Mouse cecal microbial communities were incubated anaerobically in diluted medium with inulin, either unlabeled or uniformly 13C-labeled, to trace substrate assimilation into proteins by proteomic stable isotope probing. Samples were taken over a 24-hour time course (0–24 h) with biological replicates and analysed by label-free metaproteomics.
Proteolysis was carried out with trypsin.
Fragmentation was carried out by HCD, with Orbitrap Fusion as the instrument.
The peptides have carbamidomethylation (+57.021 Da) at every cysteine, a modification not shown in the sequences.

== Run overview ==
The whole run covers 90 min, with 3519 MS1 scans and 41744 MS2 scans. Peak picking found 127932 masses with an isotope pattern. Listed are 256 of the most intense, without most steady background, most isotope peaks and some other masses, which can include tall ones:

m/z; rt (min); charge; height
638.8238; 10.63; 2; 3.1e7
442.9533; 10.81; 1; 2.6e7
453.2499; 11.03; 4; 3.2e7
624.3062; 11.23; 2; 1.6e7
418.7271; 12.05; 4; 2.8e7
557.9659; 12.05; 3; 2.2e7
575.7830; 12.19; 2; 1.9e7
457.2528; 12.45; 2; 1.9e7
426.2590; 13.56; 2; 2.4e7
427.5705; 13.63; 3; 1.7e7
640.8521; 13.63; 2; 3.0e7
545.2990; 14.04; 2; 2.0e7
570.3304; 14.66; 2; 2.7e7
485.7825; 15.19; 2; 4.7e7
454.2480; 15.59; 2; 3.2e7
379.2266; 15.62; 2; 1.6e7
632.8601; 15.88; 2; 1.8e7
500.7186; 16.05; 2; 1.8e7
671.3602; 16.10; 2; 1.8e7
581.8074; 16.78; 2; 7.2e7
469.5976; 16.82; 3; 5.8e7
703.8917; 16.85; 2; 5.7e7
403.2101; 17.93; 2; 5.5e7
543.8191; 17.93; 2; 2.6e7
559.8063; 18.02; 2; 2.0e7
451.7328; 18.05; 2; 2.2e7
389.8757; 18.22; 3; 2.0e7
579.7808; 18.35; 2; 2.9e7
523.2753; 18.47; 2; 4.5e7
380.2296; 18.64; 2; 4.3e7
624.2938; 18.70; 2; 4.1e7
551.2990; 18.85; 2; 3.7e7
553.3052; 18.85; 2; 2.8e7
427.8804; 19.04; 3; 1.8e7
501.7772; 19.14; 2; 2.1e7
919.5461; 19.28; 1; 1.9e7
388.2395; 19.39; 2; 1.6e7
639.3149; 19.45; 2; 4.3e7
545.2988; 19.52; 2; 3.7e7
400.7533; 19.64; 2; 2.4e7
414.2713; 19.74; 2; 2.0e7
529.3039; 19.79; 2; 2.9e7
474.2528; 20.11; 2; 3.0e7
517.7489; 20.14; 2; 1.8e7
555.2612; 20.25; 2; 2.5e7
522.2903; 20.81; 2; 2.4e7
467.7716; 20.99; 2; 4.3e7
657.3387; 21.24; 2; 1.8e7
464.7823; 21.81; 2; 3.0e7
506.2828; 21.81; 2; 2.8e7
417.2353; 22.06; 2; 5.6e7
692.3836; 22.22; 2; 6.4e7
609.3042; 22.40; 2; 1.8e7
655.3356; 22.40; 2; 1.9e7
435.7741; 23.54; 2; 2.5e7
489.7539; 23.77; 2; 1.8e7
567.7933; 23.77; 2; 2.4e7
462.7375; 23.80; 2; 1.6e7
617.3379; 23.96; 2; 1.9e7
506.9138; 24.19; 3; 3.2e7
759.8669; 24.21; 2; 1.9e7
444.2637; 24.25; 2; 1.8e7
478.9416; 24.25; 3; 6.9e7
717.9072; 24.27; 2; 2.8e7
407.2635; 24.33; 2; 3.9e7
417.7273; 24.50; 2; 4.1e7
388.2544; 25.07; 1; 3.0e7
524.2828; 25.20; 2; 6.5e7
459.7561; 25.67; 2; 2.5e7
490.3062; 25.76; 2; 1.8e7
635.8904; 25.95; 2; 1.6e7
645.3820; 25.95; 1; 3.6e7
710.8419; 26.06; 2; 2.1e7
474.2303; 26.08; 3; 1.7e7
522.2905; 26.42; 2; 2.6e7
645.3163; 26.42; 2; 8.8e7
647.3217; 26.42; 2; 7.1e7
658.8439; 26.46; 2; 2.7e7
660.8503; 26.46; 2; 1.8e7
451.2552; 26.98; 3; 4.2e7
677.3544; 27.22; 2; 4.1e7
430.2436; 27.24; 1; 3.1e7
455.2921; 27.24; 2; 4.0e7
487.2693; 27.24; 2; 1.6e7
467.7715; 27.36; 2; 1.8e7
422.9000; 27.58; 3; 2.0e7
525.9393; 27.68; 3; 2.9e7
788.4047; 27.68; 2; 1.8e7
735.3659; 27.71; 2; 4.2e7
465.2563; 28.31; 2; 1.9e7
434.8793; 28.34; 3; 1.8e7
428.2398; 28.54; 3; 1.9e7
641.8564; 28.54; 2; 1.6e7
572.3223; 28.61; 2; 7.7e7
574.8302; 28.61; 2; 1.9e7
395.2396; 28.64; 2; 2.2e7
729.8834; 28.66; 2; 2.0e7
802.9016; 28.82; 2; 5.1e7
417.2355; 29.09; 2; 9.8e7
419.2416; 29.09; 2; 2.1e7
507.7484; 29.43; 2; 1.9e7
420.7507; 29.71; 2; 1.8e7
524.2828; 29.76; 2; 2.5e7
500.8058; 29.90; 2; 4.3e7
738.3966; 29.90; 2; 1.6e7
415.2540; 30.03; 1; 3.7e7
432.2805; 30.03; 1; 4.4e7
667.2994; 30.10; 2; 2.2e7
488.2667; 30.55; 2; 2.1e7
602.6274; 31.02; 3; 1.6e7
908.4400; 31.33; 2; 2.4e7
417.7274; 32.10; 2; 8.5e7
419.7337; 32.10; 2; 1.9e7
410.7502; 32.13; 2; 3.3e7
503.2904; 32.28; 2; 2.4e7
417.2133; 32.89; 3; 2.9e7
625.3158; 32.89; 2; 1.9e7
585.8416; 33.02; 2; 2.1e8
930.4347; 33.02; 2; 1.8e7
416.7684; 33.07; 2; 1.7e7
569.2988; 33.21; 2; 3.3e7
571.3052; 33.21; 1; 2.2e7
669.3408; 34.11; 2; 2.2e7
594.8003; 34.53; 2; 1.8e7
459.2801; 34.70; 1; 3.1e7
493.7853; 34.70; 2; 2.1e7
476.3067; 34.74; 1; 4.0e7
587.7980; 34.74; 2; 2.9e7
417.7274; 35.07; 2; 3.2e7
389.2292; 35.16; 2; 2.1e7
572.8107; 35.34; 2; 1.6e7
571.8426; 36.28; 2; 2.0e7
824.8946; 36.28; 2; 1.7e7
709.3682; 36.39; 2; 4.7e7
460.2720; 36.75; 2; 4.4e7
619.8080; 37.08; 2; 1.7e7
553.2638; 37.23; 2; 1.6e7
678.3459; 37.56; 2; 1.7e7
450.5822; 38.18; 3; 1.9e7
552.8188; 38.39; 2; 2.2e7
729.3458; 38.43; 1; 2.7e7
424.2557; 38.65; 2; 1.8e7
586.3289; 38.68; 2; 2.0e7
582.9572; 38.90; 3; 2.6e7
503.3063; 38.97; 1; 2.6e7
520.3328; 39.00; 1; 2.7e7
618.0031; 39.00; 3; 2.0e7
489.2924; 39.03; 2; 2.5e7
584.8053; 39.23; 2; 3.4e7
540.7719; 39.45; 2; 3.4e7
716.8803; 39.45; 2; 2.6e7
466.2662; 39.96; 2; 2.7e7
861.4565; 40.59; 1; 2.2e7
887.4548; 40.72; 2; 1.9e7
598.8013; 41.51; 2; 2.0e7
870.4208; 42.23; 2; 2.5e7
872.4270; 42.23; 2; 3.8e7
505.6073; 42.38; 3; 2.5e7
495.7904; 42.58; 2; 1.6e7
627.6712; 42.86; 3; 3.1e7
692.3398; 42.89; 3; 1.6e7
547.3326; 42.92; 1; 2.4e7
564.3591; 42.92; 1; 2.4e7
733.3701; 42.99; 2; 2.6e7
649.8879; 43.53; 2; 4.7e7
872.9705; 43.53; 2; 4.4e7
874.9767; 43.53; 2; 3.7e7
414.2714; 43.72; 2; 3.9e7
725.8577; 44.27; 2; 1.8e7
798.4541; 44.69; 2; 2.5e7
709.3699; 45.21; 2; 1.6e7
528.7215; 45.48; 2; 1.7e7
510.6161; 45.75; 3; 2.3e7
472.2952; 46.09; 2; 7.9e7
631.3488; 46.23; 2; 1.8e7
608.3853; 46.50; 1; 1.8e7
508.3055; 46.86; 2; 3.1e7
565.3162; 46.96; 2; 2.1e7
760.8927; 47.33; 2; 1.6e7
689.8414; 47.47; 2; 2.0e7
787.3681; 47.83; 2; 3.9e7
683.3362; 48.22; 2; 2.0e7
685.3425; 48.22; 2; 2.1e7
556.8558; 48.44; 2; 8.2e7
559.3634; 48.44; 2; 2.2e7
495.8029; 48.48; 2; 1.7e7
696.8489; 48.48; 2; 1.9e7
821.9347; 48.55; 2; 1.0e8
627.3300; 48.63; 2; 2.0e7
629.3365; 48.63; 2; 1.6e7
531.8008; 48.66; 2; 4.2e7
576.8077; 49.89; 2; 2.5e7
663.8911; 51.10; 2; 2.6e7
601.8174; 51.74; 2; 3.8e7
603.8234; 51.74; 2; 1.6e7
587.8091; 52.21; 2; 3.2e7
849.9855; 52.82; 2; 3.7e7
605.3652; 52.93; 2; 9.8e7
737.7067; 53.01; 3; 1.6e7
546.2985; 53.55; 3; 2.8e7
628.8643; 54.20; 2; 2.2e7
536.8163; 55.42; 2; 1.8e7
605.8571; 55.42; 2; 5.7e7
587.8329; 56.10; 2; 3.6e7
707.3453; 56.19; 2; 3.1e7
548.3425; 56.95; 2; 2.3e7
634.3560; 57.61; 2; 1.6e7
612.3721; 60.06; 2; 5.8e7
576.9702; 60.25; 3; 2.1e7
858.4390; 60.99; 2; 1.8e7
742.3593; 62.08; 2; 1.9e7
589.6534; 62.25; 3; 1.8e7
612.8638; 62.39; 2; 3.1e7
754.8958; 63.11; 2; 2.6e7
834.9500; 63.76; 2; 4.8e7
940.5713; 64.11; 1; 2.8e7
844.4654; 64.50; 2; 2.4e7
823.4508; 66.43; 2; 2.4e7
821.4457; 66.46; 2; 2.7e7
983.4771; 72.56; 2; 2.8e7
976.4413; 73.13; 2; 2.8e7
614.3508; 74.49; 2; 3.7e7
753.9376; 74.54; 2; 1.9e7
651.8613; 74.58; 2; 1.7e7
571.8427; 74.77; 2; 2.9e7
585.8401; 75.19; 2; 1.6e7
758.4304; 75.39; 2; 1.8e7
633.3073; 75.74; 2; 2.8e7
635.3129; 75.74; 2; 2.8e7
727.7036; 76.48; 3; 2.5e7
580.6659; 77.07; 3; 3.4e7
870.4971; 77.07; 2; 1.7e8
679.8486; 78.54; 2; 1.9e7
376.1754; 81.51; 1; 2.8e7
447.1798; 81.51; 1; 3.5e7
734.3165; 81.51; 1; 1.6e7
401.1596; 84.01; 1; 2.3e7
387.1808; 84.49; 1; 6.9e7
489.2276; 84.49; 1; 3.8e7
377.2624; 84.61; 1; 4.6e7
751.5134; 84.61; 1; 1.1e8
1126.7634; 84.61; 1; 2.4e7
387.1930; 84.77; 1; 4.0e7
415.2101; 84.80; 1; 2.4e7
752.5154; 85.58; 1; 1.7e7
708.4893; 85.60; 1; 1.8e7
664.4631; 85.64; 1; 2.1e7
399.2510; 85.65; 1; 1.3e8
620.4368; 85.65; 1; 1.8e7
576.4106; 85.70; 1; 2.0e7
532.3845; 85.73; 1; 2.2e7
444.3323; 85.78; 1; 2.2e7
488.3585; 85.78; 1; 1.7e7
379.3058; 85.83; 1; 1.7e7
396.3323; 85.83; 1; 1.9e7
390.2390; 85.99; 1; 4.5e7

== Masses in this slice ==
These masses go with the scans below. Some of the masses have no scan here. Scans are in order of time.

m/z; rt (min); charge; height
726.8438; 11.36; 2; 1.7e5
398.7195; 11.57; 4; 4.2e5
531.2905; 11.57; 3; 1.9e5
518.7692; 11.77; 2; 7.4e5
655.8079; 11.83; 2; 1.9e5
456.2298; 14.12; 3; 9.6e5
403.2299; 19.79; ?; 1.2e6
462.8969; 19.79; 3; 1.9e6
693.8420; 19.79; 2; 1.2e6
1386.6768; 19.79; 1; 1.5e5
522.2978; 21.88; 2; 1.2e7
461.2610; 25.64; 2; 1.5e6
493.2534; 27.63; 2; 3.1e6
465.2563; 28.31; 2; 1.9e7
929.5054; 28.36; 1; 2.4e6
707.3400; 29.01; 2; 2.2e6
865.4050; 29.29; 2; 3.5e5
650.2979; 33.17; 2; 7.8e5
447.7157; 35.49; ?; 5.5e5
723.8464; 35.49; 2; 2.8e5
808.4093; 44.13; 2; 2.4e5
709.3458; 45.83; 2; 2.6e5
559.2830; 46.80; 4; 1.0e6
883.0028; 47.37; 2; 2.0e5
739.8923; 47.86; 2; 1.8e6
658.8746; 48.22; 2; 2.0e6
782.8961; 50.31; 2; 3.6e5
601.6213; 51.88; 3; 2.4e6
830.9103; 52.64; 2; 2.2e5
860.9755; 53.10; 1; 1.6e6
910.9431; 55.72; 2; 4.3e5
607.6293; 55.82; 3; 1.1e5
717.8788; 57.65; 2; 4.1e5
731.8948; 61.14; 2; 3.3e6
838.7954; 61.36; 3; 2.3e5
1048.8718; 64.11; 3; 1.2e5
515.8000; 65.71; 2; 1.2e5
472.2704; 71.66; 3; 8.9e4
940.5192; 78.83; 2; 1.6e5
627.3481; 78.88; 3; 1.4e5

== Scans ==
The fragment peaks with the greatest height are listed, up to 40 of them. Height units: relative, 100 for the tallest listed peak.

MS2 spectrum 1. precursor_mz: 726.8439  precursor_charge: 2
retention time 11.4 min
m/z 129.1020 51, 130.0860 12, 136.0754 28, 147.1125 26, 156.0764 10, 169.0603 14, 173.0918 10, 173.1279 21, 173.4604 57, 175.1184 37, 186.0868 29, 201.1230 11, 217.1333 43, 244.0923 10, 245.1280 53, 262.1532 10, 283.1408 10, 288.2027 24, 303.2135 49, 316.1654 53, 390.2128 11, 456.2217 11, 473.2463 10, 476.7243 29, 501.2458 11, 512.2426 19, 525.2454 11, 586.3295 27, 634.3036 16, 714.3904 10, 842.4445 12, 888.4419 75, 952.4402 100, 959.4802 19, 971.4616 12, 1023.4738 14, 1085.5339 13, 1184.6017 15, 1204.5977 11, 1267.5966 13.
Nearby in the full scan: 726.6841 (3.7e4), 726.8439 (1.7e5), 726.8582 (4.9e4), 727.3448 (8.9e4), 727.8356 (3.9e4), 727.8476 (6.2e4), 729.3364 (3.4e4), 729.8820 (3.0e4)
Possible sequences: {"GQPFAPGANPM(ox)HGR": "90%"}
Peaks accounted for:
b2-NH3+ 169.0603
y1+ 175.1184
b2+ 186.0868
b3+ 283.1408
PFA internal 316.1654
a5+ 473.2463
y9++ 476.7243
b5+ 501.2458
y10++ 512.2426
y12++ 634.3036
y9-CH4SO+ 888.4419
y9+ 952.4402
y10-CH4SO+ 959.4802
y10+ 1023.4738
y12+ 1267.5966

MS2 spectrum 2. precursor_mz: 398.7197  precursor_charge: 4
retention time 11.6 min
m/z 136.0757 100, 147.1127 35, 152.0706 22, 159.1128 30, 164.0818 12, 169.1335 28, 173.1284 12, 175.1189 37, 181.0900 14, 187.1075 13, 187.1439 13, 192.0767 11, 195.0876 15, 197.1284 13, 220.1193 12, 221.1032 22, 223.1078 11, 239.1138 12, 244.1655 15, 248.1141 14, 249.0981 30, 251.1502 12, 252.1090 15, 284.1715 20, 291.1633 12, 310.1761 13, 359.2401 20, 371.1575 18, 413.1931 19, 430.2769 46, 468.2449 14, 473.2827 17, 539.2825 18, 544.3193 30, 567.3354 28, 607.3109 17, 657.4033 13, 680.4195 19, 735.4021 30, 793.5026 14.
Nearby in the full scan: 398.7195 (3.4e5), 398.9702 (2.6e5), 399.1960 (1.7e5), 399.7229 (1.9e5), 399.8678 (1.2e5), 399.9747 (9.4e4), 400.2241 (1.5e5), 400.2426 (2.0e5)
Possible sequences: {"HNHTATHLLHAALR": "99%"}
Peaks accounted for:
y1+ 175.1189
b3++ 195.0876
b2+ 252.1090
y5++ 284.1715
y3+ 359.2401
b3-H2O+ 371.1575
y4+ 430.2769
y5+ 567.3354
y6+ 680.4195
y7+ 793.5026

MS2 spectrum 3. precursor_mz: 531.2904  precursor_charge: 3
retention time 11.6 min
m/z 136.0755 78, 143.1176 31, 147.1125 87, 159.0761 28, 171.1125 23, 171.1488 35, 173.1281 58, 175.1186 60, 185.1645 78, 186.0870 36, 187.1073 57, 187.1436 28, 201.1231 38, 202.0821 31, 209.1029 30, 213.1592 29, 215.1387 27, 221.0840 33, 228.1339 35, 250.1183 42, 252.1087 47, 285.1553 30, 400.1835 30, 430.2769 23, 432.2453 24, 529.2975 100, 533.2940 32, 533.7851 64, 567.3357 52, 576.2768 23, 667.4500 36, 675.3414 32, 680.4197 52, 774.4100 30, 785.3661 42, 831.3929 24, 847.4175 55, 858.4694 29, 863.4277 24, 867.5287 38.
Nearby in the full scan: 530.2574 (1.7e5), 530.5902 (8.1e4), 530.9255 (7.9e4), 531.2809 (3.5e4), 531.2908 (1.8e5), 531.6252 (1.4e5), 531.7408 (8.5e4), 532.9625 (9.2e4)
The same neutral mass as scan 2, in a different charge state and at about the same time. The peaks in common include that scan's b2+, y1+, y4+, y5+ and y6+.
Possible sequences: {"HNHTATHLLHAALR": "90%"}
Peaks accounted for:
y1+ 175.1186
b2+ 252.1087
b7++ 400.1835
y4+ 430.2769
y5+ 567.3357
y6+ 680.4197

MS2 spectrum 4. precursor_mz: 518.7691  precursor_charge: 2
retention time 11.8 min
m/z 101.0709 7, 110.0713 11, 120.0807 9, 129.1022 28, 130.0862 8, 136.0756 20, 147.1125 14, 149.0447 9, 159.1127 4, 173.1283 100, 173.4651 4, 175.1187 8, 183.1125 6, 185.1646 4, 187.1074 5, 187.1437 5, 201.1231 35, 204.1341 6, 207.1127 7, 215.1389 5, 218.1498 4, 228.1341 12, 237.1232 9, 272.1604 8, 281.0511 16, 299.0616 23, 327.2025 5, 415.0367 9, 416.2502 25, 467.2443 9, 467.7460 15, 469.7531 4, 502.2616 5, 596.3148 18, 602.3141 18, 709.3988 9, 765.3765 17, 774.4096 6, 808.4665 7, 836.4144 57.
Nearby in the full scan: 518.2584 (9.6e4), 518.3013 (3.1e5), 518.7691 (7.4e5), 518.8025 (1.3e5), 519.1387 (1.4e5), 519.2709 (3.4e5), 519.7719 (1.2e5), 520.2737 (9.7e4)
Possible sequences: {"TVAYGEPTAK": "99%"}
Peaks accounted for:
y1-H2O+ 129.1022
y1-NH3+ 130.0862
immonium Y 136.0756
y1+ 147.1125
a2+ 173.1283
b2-H2O+ 183.1125
b2+ 201.1231
y2+ 218.1498
b3+ 272.1604
y4+ 416.2502
y6+ 602.3141
y7+ 765.3765
y8+ 836.4144
Probably co-isolated: GAVVLPHGTGK [z=2] - y2+ 204.1341, b3+ 228.1341, b4+ 327.2025, y6+ 596.3148, y7+ 709.3988, y8+ 808.4665

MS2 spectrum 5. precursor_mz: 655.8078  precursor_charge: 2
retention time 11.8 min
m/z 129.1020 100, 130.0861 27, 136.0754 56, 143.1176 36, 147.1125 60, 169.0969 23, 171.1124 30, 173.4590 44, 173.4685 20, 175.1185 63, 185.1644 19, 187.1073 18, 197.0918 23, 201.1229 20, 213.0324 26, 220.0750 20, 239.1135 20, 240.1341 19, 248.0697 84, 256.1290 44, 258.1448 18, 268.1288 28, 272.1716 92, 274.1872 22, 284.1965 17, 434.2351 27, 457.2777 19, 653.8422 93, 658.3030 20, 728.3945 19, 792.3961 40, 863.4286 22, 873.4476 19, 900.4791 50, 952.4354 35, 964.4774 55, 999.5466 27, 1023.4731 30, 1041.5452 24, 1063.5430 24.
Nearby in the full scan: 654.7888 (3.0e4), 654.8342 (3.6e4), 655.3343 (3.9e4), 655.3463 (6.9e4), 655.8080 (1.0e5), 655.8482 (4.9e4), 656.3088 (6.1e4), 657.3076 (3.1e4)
Possible sequences: {"SCTVASTM(ox)GPGVK": "60%", "SCVTASTM(ox)GPGVK": "25%", "something unlisted": "15%"}
These differ by one swap of neighbours.
Fragments explained for the first candidate:
y1-H2O+ 129.1020
y1-NH3+ 130.0861
y1+ 147.1125
a2+ 220.0750
VAS-H2O internal 240.1341
b2+ 248.0697
VAS internal 258.1448
y5+ 457.2777
y8-CH4SO+ 728.3945
y8+ 792.3961
y9+ 863.4286
y11-CH4SO+ 999.5466
y11+ 1063.5430

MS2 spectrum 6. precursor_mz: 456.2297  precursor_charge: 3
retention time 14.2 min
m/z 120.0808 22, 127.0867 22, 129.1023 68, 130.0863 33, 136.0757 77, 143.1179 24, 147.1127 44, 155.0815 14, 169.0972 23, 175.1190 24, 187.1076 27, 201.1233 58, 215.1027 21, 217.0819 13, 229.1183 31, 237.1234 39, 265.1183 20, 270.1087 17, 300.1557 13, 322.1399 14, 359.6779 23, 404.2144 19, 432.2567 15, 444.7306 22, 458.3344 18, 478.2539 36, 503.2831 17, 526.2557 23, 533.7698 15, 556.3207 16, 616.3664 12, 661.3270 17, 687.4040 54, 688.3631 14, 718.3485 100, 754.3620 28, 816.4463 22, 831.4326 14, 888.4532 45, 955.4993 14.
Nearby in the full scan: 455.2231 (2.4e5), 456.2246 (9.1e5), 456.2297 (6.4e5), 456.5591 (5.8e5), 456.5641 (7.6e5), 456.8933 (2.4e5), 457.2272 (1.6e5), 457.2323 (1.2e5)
Possible sequences: {"NPAEPEFHQAVK": "60%", "something unlisted": "40%"}
Peaks accounted for:
immonium F 120.0808
y1-H2O+ 129.1023
y1-NH3+ 130.0863
y1+ 147.1127
y8++ 478.2539
y9-H2O++ 533.7698
y8+ 955.4993

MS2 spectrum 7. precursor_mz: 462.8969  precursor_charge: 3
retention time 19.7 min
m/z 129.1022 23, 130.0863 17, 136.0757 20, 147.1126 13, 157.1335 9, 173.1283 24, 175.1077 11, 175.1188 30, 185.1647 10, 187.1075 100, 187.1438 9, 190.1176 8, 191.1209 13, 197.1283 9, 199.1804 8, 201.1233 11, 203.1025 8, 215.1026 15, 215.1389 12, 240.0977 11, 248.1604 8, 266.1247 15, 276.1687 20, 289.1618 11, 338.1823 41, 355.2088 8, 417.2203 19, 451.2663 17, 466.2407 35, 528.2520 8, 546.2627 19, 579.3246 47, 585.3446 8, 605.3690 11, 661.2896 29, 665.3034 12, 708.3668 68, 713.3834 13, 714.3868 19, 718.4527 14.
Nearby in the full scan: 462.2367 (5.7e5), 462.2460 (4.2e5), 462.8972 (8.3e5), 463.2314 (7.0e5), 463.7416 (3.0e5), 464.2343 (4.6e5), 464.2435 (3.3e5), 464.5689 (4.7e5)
Possible sequences: {"SIHQIFDEQNR": "99%"}
Peaks accounted for:
a2+ 173.1283
y1+ 175.1188
b2+ 201.1233
y2+ 289.1618
b3+ 338.1823
y3+ 417.2203
b4+ 466.2407
y4-H2O+ 528.2520
y4+ 546.2627
b5+ 579.3246
y5+ 661.2896

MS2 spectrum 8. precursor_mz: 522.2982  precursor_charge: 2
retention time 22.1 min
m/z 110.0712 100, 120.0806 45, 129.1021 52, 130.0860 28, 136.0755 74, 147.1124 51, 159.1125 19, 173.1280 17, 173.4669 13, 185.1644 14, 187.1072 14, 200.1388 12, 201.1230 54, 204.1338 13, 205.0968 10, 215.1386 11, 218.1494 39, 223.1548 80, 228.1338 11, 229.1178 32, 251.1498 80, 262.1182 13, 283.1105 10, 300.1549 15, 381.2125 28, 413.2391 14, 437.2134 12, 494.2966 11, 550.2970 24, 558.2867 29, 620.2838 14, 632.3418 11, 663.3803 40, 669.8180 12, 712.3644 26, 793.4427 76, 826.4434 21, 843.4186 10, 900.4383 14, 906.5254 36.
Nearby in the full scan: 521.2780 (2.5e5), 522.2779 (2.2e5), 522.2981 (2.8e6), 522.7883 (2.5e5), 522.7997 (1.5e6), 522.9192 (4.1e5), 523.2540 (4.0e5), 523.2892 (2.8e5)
Possible sequences: {"HIGE(me)VLYAK": "65%", "something unlisted": "35%"}
Peaks accounted for:
immonium H 110.0712
y1-H2O+ 129.1021
y1-NH3+ 130.0860
immonium Y 136.0755
y1+ 147.1124
y2-H2O+ 200.1388
y2-NH3+ 201.1230
y2+ 218.1494
a2+ 223.1548
b2+ 251.1498
GE(me)V internal 300.1549
y3+ 381.2125
IGE(me)V internal 413.2391
y4+ 494.2966
b5+ 550.2970
b6+ 663.3803
y7+ 793.4427
b7+ 826.4434
y8+ 906.5254

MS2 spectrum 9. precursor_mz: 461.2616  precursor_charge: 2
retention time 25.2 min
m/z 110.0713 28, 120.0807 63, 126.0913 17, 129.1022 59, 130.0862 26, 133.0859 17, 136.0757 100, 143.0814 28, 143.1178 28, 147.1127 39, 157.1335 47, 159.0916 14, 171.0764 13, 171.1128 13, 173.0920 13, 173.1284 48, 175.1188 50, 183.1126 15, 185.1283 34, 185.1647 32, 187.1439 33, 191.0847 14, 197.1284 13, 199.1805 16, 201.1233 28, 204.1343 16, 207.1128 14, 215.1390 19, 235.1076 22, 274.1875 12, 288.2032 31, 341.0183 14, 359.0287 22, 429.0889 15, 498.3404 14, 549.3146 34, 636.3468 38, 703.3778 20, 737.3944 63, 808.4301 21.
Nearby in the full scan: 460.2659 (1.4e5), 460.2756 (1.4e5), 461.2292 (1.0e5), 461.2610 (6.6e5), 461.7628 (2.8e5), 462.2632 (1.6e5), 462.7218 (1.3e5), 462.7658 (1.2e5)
Possible sequences: {"LATSGGFLR": "95%"}
Peaks accounted for:
immonium F 120.0807
a2+ 157.1335
y1+ 175.1188
b2+ 185.1283
y2+ 288.2032
y5+ 549.3146
y6+ 636.3468
y7+ 737.3944
y8+ 808.4301

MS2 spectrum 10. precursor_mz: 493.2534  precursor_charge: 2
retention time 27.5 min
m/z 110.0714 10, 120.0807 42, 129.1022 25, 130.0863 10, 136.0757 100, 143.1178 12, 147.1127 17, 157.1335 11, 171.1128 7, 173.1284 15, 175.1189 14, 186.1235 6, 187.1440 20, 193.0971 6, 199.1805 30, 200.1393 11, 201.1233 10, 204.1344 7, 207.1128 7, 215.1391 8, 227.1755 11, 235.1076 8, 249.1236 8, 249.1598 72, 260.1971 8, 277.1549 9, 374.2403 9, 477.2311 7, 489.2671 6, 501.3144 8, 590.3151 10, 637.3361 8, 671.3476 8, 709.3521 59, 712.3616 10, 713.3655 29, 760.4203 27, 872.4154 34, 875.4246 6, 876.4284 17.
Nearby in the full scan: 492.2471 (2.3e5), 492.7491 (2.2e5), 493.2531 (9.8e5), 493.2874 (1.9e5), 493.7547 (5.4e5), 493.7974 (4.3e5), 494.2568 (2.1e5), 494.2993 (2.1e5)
Possible sequences: {"IYGYDNLK": "95%"}
Peaks accounted for:
y1-H2O+ 129.1022
y1-NH3+ 130.0863
immonium Y 136.0757
y1+ 147.1127
a2+ 249.1598
y2+ 260.1971
b2+ 277.1549
y3+ 374.2403
y4+ 489.2671
y6+ 709.3521
y7+ 872.4154

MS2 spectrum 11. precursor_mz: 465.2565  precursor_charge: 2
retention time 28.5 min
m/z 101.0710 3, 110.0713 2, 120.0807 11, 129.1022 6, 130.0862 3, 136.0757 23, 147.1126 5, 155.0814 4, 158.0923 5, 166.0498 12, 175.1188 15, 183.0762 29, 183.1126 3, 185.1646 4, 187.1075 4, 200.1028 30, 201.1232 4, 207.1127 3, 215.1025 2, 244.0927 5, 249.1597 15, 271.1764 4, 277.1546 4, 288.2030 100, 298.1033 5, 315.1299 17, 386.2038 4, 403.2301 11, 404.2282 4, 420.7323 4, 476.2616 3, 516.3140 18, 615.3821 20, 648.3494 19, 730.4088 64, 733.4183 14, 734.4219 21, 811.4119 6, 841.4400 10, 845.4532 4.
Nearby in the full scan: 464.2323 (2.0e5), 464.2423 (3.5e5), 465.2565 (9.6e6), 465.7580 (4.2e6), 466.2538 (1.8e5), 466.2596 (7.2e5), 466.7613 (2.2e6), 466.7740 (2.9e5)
Possible sequences: {"AQDVLDIR": "99%"}
Peaks accounted for:
immonium Q 101.0710
y1-NH3+ 158.0923
y1+ 175.1188
b2-NH3+ 183.0762
DV-CO internal 187.1075
b2+ 200.1028
DV internal 215.1025
QD internal 244.0927
y2-NH3+ 271.1764
y2+ 288.2030
b3-NH3+ 298.1033
b3+ 315.1299
y3-NH3+ 386.2038
y3+ 403.2301
y7-H2O++ 420.7323
y4+ 516.3140
y5+ 615.3821
y6+ 730.4088
y7-NH3+ 841.4400

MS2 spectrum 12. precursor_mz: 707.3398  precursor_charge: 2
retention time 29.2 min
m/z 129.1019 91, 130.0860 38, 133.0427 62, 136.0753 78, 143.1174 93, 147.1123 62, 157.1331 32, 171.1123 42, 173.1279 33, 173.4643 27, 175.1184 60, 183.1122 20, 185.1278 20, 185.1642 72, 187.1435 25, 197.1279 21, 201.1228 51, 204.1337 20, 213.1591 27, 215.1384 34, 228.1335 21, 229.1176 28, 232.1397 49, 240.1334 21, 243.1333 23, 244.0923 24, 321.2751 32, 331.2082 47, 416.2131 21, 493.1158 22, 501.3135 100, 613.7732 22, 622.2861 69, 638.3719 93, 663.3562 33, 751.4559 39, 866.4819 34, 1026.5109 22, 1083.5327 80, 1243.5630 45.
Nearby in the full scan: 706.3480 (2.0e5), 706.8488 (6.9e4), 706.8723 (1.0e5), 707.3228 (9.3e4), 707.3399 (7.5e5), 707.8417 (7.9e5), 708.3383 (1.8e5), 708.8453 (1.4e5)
Possible sequences: none found

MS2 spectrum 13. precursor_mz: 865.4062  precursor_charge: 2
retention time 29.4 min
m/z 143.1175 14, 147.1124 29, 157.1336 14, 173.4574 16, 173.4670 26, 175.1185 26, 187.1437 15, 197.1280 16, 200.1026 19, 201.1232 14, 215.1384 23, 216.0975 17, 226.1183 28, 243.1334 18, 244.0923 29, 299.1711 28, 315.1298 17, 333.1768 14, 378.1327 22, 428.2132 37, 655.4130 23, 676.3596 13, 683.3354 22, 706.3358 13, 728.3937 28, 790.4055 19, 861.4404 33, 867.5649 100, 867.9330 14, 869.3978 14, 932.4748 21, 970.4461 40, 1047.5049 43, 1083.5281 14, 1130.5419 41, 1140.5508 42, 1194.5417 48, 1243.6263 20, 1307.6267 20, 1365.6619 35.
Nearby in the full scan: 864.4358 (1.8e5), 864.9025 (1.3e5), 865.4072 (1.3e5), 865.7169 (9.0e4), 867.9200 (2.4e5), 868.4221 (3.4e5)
Possible sequences: {"YSNPQGITYSDETVR": "99%"}
Peaks accounted for:
y1+ 175.1185
QGI internal 299.1711
y12++ 683.3354
y6+ 706.3358
y7+ 869.3978
y8+ 970.4461
y9+ 1083.5281
y10+ 1140.5508
y12+ 1365.6619

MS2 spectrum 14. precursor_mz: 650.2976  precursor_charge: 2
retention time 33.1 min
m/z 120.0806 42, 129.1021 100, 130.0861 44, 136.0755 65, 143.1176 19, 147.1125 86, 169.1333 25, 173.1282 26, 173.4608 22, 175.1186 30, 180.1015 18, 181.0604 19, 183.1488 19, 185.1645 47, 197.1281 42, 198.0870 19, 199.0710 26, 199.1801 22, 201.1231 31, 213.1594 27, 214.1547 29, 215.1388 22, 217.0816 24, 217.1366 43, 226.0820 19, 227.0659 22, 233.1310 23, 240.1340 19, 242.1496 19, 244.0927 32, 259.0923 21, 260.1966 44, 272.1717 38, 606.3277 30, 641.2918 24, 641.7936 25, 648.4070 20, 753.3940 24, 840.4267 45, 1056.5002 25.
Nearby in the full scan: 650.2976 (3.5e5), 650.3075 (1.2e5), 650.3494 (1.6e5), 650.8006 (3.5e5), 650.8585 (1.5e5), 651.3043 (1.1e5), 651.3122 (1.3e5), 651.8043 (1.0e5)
Possible sequences: {"QDSESFSCVLK": "99%"}
Peaks accounted for:
immonium F 120.0806
y1-H2O+ 129.1021
y1-NH3+ 130.0861
y1+ 147.1125
b2-H2O+ 226.0820
b2-NH3+ 227.0659
b2+ 244.0927
y2+ 260.1966
y5+ 606.3277
precursor-H2O++ 641.2918
precursor-H2O++ 13C 641.7936
y6+ 753.3940
y7+ 840.4267
y9+ 1056.5002

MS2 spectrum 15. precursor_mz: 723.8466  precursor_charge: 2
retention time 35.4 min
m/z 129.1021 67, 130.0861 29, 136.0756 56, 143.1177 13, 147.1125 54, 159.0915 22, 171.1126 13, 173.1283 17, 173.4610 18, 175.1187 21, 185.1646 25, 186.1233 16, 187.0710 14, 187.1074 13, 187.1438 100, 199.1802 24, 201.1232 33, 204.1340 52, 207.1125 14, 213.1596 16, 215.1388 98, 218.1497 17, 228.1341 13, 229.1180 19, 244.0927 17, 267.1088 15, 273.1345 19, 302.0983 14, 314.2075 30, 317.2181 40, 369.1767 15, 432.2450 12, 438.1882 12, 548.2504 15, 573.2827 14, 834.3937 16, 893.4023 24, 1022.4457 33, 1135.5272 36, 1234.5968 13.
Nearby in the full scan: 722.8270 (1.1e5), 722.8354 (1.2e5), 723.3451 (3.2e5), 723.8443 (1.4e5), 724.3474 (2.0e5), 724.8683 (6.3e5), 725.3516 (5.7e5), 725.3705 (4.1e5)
Possible sequences: {"NWHENGYLDLGK as its M+1 isotope": "99%"}
Peaks accounted for:
y1-H2O+ 129.1021
y1-NH3+ 130.0861
immonium Y 136.0756
y1+ 147.1125
immonium W 159.0915
y2-H2O+ 186.1233
y2-NH3+ 187.1074
y2+ 204.1340
a2+ 273.1345
y3+ 317.2181
y4+ 432.2450
b3+ 438.1882
y10++ 573.2827

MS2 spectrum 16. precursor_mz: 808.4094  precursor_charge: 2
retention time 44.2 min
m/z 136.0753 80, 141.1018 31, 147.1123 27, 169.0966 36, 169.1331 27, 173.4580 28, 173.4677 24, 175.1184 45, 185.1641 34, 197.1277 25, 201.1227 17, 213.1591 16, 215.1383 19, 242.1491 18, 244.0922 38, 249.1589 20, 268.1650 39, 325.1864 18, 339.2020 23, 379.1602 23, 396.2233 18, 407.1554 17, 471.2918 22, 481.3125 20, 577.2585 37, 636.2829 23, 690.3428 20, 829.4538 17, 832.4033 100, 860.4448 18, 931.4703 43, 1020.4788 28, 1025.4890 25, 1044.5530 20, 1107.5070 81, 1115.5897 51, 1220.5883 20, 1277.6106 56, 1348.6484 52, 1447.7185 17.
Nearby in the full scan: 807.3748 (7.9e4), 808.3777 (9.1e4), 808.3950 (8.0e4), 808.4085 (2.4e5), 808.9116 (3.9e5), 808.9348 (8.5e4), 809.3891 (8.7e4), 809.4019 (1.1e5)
Possible sequences: {"APVAGISCGLITEGDR": "99%"}
Peaks accounted for:
a2+ 141.1018
b2+ 169.0966
PV-CO internal 169.1331
y1+ 175.1184
PV internal 197.1277
IS internal 201.1227
IT internal 215.1383
AGI internal 242.1491
b3+ 268.1650
PVAG internal 325.1864
b4+ 339.2020
b5+ 396.2233
y5+ 577.2585
y6+ 690.3428
y8+ 860.4448
y9+ 1020.4788
y10+ 1107.5070
y11+ 1220.5883
y12+ 1277.6106
y13+ 1348.6484
y14+ 1447.7185

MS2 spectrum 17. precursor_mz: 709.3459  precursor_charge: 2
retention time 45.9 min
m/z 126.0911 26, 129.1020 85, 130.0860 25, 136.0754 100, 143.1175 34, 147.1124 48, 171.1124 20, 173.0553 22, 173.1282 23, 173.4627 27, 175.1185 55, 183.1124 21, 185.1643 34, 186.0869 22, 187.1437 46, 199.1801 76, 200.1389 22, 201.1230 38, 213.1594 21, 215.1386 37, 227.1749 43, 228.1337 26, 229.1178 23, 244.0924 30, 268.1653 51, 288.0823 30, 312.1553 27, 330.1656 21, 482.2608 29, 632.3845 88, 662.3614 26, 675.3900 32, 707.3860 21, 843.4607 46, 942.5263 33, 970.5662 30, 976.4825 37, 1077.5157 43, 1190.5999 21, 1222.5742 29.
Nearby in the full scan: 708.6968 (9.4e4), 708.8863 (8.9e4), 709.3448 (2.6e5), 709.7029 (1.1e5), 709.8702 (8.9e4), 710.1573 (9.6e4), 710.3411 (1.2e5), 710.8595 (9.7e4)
Possible sequences: {"DGDSTVTFIYTAK": "99%"}
Peaks accounted for:
y1-H2O+ 129.1020
y1-NH3+ 130.0860
immonium Y 136.0754
y1+ 147.1124
b2+ 173.0553
y2-H2O+ 200.1389
y2-NH3+ 201.1230
b3+ 288.0823
y4+ 482.2608
y7+ 843.4607
y8+ 942.5263

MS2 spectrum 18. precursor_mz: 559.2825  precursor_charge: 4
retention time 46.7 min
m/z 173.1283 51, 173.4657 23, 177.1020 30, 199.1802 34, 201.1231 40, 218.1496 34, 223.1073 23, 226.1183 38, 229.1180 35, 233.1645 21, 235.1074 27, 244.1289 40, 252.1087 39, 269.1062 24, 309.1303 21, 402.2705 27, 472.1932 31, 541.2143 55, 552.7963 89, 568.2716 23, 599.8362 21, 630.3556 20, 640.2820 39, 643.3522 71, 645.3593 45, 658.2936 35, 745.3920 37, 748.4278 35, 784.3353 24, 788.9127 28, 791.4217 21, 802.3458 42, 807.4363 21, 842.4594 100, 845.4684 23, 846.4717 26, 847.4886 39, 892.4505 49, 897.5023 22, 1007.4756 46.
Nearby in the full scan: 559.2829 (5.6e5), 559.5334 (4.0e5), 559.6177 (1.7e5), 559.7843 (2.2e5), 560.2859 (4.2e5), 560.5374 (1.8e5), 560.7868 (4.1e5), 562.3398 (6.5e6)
Possible sequences: {"NHGYSVSGFSIDKPEVDALAK": "99%"}
Peaks accounted for:
y2-NH3+ 201.1231
y2+ 218.1496
ID internal 229.1180
FS internal 235.1074
DK internal 244.1289
b2+ 252.1087
b3+ 309.1303
y4+ 402.2705
b4+ 472.1932
b5-H2O+ 541.2143
y11++ 599.8362
b6-H2O+ 640.2820
y12++ 643.3522
b6+ 658.2936
y14++ 745.3920
b8-H2O+ 784.3353
y15++ 788.9127
b8+ 802.3458
y8+ 842.4594

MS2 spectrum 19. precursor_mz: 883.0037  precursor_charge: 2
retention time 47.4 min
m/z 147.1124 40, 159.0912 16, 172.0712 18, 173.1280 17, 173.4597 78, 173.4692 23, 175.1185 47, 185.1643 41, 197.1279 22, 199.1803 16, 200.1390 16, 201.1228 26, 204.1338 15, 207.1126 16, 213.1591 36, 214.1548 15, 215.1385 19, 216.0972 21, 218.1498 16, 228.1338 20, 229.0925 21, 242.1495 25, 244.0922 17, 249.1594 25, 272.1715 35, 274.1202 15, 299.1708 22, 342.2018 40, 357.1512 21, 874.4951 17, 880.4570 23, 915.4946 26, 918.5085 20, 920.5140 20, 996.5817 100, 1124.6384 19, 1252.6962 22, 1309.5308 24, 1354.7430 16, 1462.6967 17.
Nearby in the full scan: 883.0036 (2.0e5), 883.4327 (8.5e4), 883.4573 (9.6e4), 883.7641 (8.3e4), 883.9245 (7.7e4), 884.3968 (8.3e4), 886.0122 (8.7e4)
Possible sequences: {"QLGLTQQPVTSQVLPR": "90%"}
Peaks accounted for:
y1+ 175.1185
a2+ 214.1548
b2+ 242.1495
y2+ 272.1715
b3+ 299.1708
precursor-NH3++ 874.4951
y9+ 996.5817
y10+ 1124.6384
y11+ 1252.6962

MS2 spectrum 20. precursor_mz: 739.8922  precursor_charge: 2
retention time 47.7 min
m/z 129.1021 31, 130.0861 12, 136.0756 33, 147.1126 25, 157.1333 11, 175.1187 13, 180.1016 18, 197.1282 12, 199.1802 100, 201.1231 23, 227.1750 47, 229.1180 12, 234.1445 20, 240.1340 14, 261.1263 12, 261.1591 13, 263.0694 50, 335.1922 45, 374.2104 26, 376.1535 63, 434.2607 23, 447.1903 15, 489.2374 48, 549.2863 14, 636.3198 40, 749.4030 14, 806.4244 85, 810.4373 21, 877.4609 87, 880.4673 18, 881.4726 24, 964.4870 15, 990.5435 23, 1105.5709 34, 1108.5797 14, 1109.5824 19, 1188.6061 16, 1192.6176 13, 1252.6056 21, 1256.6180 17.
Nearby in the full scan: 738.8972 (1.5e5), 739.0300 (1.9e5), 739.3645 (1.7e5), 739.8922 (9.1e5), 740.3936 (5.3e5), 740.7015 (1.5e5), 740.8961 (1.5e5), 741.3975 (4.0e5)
Possible sequences: {"IIM(ox)DLAGISDVTSK": "99%"}
Peaks accounted for:
y1-H2O+ 129.1021
y1-NH3+ 130.0861
y1+ 147.1126
a2+ 199.1802
IS internal 201.1231
b2+ 227.1750
DL internal 229.1180
y2+ 234.1445
IM(ox) internal 261.1263
M(ox)D internal 263.0694
y3+ 335.1922
b3+ 374.2104
IM(ox)D internal 376.1535
y4+ 434.2607
M(ox)DLA internal 447.1903
b4+ 489.2374
y5+ 549.2863
y6+ 636.3198
y7+ 749.4030
y8+ 806.4244
y9+ 877.4609
y10+ 990.5435
y11+ 1105.5709
y12-CH4SO+ 1188.6061
y12+ 1252.6056

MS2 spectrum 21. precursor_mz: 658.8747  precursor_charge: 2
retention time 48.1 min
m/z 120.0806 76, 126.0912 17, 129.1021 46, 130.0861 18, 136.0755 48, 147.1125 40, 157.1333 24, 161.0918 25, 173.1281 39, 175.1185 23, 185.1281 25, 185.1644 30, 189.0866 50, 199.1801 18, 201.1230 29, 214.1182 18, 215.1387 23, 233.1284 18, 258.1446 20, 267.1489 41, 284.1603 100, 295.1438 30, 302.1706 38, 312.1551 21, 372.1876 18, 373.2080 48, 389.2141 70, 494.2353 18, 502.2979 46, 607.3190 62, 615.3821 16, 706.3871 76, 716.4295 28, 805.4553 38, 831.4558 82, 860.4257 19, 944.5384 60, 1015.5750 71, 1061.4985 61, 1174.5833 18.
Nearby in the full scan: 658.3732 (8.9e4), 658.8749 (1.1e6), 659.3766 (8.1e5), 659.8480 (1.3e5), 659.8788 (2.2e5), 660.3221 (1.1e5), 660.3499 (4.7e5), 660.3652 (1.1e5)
Possible sequences: {"TSIAIDTIINQK": "99%"}
Peaks accounted for:
y1-H2O+ 129.1021
y1-NH3+ 130.0861
y1+ 147.1125
IA-CO internal 157.1333
a2+ 161.0918
SI-CO internal 173.1281
IA internal 185.1281
b2+ 189.0866
SI internal 201.1230
TI internal 215.1387
y2-NH3+ 258.1446
b3-H2O+ 284.1603
b3+ 302.1706
y3-NH3+ 372.1876
b4+ 373.2080
y3+ 389.2141
y4+ 502.2979
y5+ 615.3821
y6+ 716.4295
y7+ 831.4558
y8+ 944.5384
y9+ 1015.5750

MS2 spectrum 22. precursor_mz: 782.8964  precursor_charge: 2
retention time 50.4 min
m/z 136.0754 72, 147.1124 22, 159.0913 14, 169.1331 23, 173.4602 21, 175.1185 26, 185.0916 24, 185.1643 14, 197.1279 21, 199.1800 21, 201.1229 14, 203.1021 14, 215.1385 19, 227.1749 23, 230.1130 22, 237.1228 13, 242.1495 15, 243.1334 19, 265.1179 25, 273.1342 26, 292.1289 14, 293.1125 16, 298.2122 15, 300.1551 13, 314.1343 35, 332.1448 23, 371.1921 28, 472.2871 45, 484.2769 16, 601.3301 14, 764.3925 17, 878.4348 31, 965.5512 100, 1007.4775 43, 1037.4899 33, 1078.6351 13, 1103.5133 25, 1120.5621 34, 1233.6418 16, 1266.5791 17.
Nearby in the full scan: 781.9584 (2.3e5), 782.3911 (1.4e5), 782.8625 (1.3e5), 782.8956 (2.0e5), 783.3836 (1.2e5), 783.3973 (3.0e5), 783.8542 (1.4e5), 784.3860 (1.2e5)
Possible sequences: {"TTELLENYEPSLR": "99%"}
Peaks accounted for:
immonium Y 136.0754
y1+ 175.1185
b2-H2O+ 185.0916
b2+ 203.1021
b3-H2O+ 314.1343
b3+ 332.1448
y4+ 472.2871
y5+ 601.3301
y6+ 764.3925
y7+ 878.4348
y8+ 1007.4775
y9+ 1120.5621
y10+ 1233.6418

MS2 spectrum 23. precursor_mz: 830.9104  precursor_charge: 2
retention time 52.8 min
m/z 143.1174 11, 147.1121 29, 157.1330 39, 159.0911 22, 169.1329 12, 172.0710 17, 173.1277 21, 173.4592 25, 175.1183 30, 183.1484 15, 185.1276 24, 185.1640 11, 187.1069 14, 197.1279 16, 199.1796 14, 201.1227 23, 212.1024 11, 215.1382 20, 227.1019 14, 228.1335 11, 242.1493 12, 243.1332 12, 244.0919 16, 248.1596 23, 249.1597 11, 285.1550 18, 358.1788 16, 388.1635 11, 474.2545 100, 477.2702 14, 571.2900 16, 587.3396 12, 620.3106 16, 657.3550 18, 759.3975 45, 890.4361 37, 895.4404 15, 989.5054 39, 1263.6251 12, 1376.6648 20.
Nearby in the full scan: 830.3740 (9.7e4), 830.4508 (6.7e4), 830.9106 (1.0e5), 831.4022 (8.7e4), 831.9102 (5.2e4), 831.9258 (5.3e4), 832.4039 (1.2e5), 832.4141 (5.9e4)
Possible sequences: unidentified

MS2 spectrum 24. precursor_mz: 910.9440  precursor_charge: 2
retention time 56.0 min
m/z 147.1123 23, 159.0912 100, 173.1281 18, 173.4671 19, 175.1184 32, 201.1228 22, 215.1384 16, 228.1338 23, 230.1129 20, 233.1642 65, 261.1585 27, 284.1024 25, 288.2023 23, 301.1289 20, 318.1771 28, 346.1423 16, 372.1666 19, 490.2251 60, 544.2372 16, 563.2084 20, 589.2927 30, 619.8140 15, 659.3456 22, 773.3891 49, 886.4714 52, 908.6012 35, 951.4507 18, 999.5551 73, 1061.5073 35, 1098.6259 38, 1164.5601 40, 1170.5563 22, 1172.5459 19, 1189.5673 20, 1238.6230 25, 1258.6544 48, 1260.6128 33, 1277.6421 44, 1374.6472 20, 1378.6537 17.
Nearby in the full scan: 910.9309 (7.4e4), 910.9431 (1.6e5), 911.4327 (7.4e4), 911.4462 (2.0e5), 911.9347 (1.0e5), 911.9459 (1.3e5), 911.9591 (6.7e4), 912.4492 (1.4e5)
Possible sequences: {"FIWNAQTEEIVGDGNK": "99%"}
Peaks accounted for:
y1+ 147.1123
immonium W 159.0912
a2+ 233.1642
b2+ 261.1585
y3+ 318.1771
WNA internal 372.1666
y5+ 490.2251
y6+ 589.2927
y10+ 1061.5073
y11-NH3+ 1172.5459
y11+ 1189.5673
y12+ 1260.6128
y13+ 1374.6472

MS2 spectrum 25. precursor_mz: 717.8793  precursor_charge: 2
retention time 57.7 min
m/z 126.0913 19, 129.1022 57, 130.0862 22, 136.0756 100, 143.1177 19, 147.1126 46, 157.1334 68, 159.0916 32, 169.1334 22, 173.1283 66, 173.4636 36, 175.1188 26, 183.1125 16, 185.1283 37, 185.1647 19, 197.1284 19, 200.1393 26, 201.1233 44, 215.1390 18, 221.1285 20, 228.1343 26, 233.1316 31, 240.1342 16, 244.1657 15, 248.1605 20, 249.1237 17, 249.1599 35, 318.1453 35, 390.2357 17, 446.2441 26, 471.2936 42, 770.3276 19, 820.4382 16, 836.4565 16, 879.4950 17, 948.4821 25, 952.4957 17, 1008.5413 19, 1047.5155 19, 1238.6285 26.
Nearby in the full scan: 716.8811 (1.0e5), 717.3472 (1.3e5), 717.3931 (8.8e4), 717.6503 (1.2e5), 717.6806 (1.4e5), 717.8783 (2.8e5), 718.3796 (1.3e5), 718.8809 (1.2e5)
Possible sequences: {"ALEDGLM(ox)SIVAATK": "90%"}
Peaks accounted for:
y1-H2O+ 129.1022
y1-NH3+ 130.0862
y1+ 147.1126
a2+ 157.1334
b2+ 185.1283
y2+ 248.1605
y4+ 390.2357
y5-H2O+ 471.2936
y8+ 836.4565

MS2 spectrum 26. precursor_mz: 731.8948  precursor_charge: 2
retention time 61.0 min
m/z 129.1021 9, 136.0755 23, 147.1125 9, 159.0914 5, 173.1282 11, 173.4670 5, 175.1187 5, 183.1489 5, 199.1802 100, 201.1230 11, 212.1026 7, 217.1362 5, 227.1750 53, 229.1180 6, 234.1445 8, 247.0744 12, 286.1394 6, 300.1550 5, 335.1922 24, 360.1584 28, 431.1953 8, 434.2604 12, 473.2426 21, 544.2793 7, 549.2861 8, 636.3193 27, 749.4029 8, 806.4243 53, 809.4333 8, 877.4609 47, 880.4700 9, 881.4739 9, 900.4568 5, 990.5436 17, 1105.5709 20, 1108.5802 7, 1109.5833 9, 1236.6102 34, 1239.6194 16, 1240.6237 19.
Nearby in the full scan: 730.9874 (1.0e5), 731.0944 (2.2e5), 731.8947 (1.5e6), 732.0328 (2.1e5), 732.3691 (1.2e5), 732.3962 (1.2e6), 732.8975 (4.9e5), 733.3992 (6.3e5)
Relative to scan 20, this peptide measures about 15.99 Da lighter. The peaks in common include scan 20's y4+, y5+, y6+, y7+, y8+, y9+, y10+ and y11+. Moved by the same mass: that scan's b4+ to 473.2426, y12+ to 1236.6102.
Possible sequences: {"IIMDLAGISDVTSK": "99%"}
Peaks accounted for:
y1-H2O+ 129.1021
y1+ 147.1125
IS-CO internal 173.1282
a2+ 199.1802
IS internal 201.1230
b2+ 227.1750
DL internal 229.1180
y2+ 234.1445
MD internal 247.0744
DLA internal 300.1550
y3+ 335.1922
IMD internal 360.1584
MDLA internal 431.1953
y4+ 434.2604
b4+ 473.2426
y11-H2O++ 544.2793
y5+ 549.2861
y6+ 636.3193
y7+ 749.4029
y8+ 806.4243
y9+ 877.4609
y10+ 990.5436
y11+ 1105.5709
y12+ 1236.6102

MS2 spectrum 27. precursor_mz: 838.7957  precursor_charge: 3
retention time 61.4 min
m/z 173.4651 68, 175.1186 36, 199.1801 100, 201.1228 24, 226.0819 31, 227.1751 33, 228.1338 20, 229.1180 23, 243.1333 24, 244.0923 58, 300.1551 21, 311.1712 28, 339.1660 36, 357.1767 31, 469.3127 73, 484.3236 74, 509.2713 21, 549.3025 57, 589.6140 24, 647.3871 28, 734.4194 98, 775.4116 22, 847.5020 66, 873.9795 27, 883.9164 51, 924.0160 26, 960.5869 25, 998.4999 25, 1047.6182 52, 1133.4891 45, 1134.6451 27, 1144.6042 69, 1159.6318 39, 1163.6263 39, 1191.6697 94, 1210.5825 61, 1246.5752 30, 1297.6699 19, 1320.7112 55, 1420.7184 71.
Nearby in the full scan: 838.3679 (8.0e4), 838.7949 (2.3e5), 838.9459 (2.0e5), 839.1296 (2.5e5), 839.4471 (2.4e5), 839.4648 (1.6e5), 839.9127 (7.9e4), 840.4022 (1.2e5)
Possible sequences: {"LIGEQQVVVKPLPDYVNNYGIR": "90%"}
Peaks accounted for:
y1+ 175.1186
a2+ 199.1801
b2+ 227.1751
IGE internal 300.1551
y15++ 873.9795
y8+ 998.4999
y20++ 1144.6042
y10+ 1210.5825
y12+ 1420.7184

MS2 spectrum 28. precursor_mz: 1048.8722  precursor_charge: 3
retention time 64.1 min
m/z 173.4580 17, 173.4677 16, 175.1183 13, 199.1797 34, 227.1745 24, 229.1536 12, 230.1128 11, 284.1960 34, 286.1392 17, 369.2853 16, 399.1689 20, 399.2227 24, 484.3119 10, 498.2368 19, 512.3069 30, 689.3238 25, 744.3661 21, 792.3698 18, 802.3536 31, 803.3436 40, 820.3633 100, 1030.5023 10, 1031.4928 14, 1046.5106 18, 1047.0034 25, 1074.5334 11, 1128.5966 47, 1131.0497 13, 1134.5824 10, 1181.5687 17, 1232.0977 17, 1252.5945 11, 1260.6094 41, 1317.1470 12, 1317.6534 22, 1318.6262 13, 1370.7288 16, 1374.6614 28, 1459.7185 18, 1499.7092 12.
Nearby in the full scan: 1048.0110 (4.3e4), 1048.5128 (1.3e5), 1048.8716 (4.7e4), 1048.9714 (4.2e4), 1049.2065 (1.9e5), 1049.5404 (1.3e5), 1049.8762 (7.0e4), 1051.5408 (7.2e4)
Possible sequences: {"IIGIDLGTTNSCVAVMEGGKPTVIANTEGAR": "90%"}
Peaks accounted for:
y1+ 175.1183
a2+ 199.1797
b2+ 227.1745
b3+ 284.1960
GID internal 286.1392
IGID internal 399.2227
a5+ 484.3119
b5+ 512.3069
y11+ 1128.5966
y22++ 1131.0497
y23++ 1181.5687
y24++ 1232.0977
y25++ 1260.6094
y26++ 1317.1470
y26++ 13C 1317.6534
y14+ 1370.7288
y27++ 1374.6614
y29++ 1459.7185

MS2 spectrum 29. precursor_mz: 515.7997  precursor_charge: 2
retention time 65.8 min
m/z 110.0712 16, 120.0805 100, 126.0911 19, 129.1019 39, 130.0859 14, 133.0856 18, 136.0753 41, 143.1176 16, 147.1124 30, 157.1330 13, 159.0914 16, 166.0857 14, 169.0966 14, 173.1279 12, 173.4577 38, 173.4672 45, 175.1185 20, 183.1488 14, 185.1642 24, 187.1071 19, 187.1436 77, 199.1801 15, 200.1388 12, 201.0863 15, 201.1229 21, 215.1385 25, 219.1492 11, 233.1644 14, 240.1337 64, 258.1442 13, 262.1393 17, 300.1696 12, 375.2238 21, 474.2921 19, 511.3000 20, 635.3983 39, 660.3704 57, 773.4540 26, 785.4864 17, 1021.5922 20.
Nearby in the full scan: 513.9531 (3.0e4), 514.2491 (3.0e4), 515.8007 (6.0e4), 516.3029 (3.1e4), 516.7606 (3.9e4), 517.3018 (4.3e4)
Possible sequences: {"GSLLWVLDK": "50%", "GSLIWVLDK": "50%"}
These differ only by I and L, which have the same mass.
Fragments explained for the first candidate:
y1-H2O+ 129.1019
y1-NH3+ 130.0859
y1+ 147.1124
immonium W 159.0914
b3-H2O+ 240.1337
b3+ 258.1442
y2+ 262.1393
y3+ 375.2238
y4+ 474.2921
y5+ 660.3704
y6+ 773.4540

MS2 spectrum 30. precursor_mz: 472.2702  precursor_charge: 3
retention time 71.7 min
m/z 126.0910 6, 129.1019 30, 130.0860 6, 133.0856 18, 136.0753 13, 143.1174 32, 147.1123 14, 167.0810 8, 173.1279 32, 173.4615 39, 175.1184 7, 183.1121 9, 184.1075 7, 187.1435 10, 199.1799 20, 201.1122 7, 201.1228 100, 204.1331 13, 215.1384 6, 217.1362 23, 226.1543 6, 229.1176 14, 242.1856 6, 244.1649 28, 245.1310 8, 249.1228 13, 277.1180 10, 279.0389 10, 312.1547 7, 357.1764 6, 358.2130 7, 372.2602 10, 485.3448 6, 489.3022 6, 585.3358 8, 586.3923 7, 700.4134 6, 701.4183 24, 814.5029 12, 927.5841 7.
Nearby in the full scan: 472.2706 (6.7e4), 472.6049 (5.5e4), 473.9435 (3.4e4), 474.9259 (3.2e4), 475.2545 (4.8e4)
Possible sequences: {"DLQMLIDTLKPK": "99%"}
Peaks accounted for:
y1-H2O+ 129.1019
y1-NH3+ 130.0860
y1+ 147.1123
TL-CO internal 187.1435
a2+ 201.1228
TL internal 215.1384
ML-CO internal 217.1362
y2-H2O+ 226.1543
b2+ 229.1176
LK internal 242.1856
y2+ 244.1649
ML internal 245.1310
b3+ 357.1764
MLI internal 358.2130
y3+ 372.2602
y4+ 485.3448
y10-NH3++ 585.3358
y5+ 586.3923
y6+ 701.4183
y7+ 814.5029
y8+ 927.5841

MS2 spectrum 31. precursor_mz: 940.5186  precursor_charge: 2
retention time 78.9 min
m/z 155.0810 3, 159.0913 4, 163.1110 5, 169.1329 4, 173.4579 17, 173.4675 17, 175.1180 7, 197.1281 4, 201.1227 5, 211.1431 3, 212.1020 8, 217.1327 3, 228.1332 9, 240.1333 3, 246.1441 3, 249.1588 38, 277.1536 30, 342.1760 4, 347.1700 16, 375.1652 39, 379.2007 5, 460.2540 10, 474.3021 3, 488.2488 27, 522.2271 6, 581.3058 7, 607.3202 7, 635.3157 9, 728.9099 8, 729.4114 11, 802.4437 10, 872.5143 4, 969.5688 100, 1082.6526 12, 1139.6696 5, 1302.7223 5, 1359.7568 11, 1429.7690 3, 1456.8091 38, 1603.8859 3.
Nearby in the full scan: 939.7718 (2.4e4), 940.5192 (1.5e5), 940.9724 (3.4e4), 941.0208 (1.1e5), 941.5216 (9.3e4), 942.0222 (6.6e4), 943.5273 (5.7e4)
Possible sequences: {"YIFPGGYIPGLVEIVSR": "99%"}
Peaks accounted for:
PG internal 155.0810
y1+ 175.1180
IP internal 211.1431
PGG internal 212.1020
a2+ 249.1588
b2+ 277.1536
PGGY internal 375.1652
y4+ 474.3021
PGGYI internal 488.2488
a6+ 607.3202
b6+ 635.3157
y14++ 728.9099
y14++ 13C 729.4114
y15++ 802.4437
y8+ 872.5143
y9+ 969.5688
y10+ 1082.6526
y13+ 1359.7568
y14+ 1456.8091
y15+ 1603.8859

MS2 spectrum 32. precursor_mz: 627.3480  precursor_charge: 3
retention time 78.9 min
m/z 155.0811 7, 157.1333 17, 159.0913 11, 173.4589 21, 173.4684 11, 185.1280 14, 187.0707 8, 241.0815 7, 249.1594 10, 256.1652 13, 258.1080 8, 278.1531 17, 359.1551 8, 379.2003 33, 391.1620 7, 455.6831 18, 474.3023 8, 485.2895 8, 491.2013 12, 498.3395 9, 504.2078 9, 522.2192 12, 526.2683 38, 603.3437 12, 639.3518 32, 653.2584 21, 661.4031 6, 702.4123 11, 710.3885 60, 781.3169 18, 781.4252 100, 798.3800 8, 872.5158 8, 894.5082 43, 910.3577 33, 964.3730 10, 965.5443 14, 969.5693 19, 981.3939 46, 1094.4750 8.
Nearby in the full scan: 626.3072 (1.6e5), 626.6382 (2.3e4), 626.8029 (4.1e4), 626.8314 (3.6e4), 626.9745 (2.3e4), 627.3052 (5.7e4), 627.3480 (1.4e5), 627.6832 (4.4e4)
Same neutral mass as scan 31, in a different charge state and at about the same time. The peaks in common include that scan's y4+, y8+ and y9+.
Possible sequences: {"YIFPGGYIPGLVEIVSR": "90%"}
Peaks accounted for:
a2+ 249.1594
y4+ 474.3023
y9++ 485.2895
y5+ 603.3437
y6+ 702.4123
b7+ 798.3800
y8+ 872.5158
y9+ 969.5693

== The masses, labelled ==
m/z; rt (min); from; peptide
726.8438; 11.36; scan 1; GQPFAPGANPM(ox)HGR
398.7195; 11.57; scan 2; HNHTATHLLHAALR
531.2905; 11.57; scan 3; HNHTATHLLHAALR
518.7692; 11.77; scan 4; TVAYGEPTAK
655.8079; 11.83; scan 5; SCTVASTM(ox)GPGVK (uncertain)
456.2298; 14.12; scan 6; NPAEPEFHQAVK (uncertain)
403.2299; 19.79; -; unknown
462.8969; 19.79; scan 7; SIHQIFDEQNR
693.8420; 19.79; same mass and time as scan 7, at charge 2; SIHQIFDEQNR
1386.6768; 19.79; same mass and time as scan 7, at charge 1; SIHQIFDEQNR
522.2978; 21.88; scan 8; HIGE(me)VLYAK (uncertain)
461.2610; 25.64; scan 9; LATSGGFLR
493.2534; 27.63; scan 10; IYGYDNLK
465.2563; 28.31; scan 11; AQDVLDIR
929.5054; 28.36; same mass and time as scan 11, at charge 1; AQDVLDIR
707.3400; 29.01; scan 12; unknown
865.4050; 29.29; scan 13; YSNPQGITYSDETVR
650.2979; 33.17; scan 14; QDSESFSCVLK
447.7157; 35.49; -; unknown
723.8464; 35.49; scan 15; NWHENGYLDLGK as its M+1 isotope
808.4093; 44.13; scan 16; APVAGISCGLITEGDR
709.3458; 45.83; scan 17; DGDSTVTFIYTAK
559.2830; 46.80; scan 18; NHGYSVSGFSIDKPEVDALAK
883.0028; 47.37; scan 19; QLGLTQQPVTSQVLPR
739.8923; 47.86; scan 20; IIM(ox)DLAGISDVTSK
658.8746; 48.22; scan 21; TSIAIDTIINQK
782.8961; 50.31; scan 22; TTELLENYEPSLR
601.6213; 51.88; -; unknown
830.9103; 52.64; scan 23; unknown
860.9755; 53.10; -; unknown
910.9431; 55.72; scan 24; FIWNAQTEEIVGDGNK
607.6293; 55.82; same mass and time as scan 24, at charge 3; FIWNAQTEEIVGDGNK
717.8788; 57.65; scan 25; ALEDGLM(ox)SIVAATK
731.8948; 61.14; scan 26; IIMDLAGISDVTSK
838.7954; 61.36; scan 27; LIGEQQVVVKPLPDYVNNYGIR
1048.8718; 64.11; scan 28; IIGIDLGTTNSCVAVMEGGKPTVIANTEGAR
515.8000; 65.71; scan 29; GSLLWVLDK (I or L uncertain)
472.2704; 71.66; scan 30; DLQMLIDTLKPK
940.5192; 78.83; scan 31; YIFPGGYIPGLVEIVSR
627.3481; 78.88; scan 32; YIFPGGYIPGLVEIVSR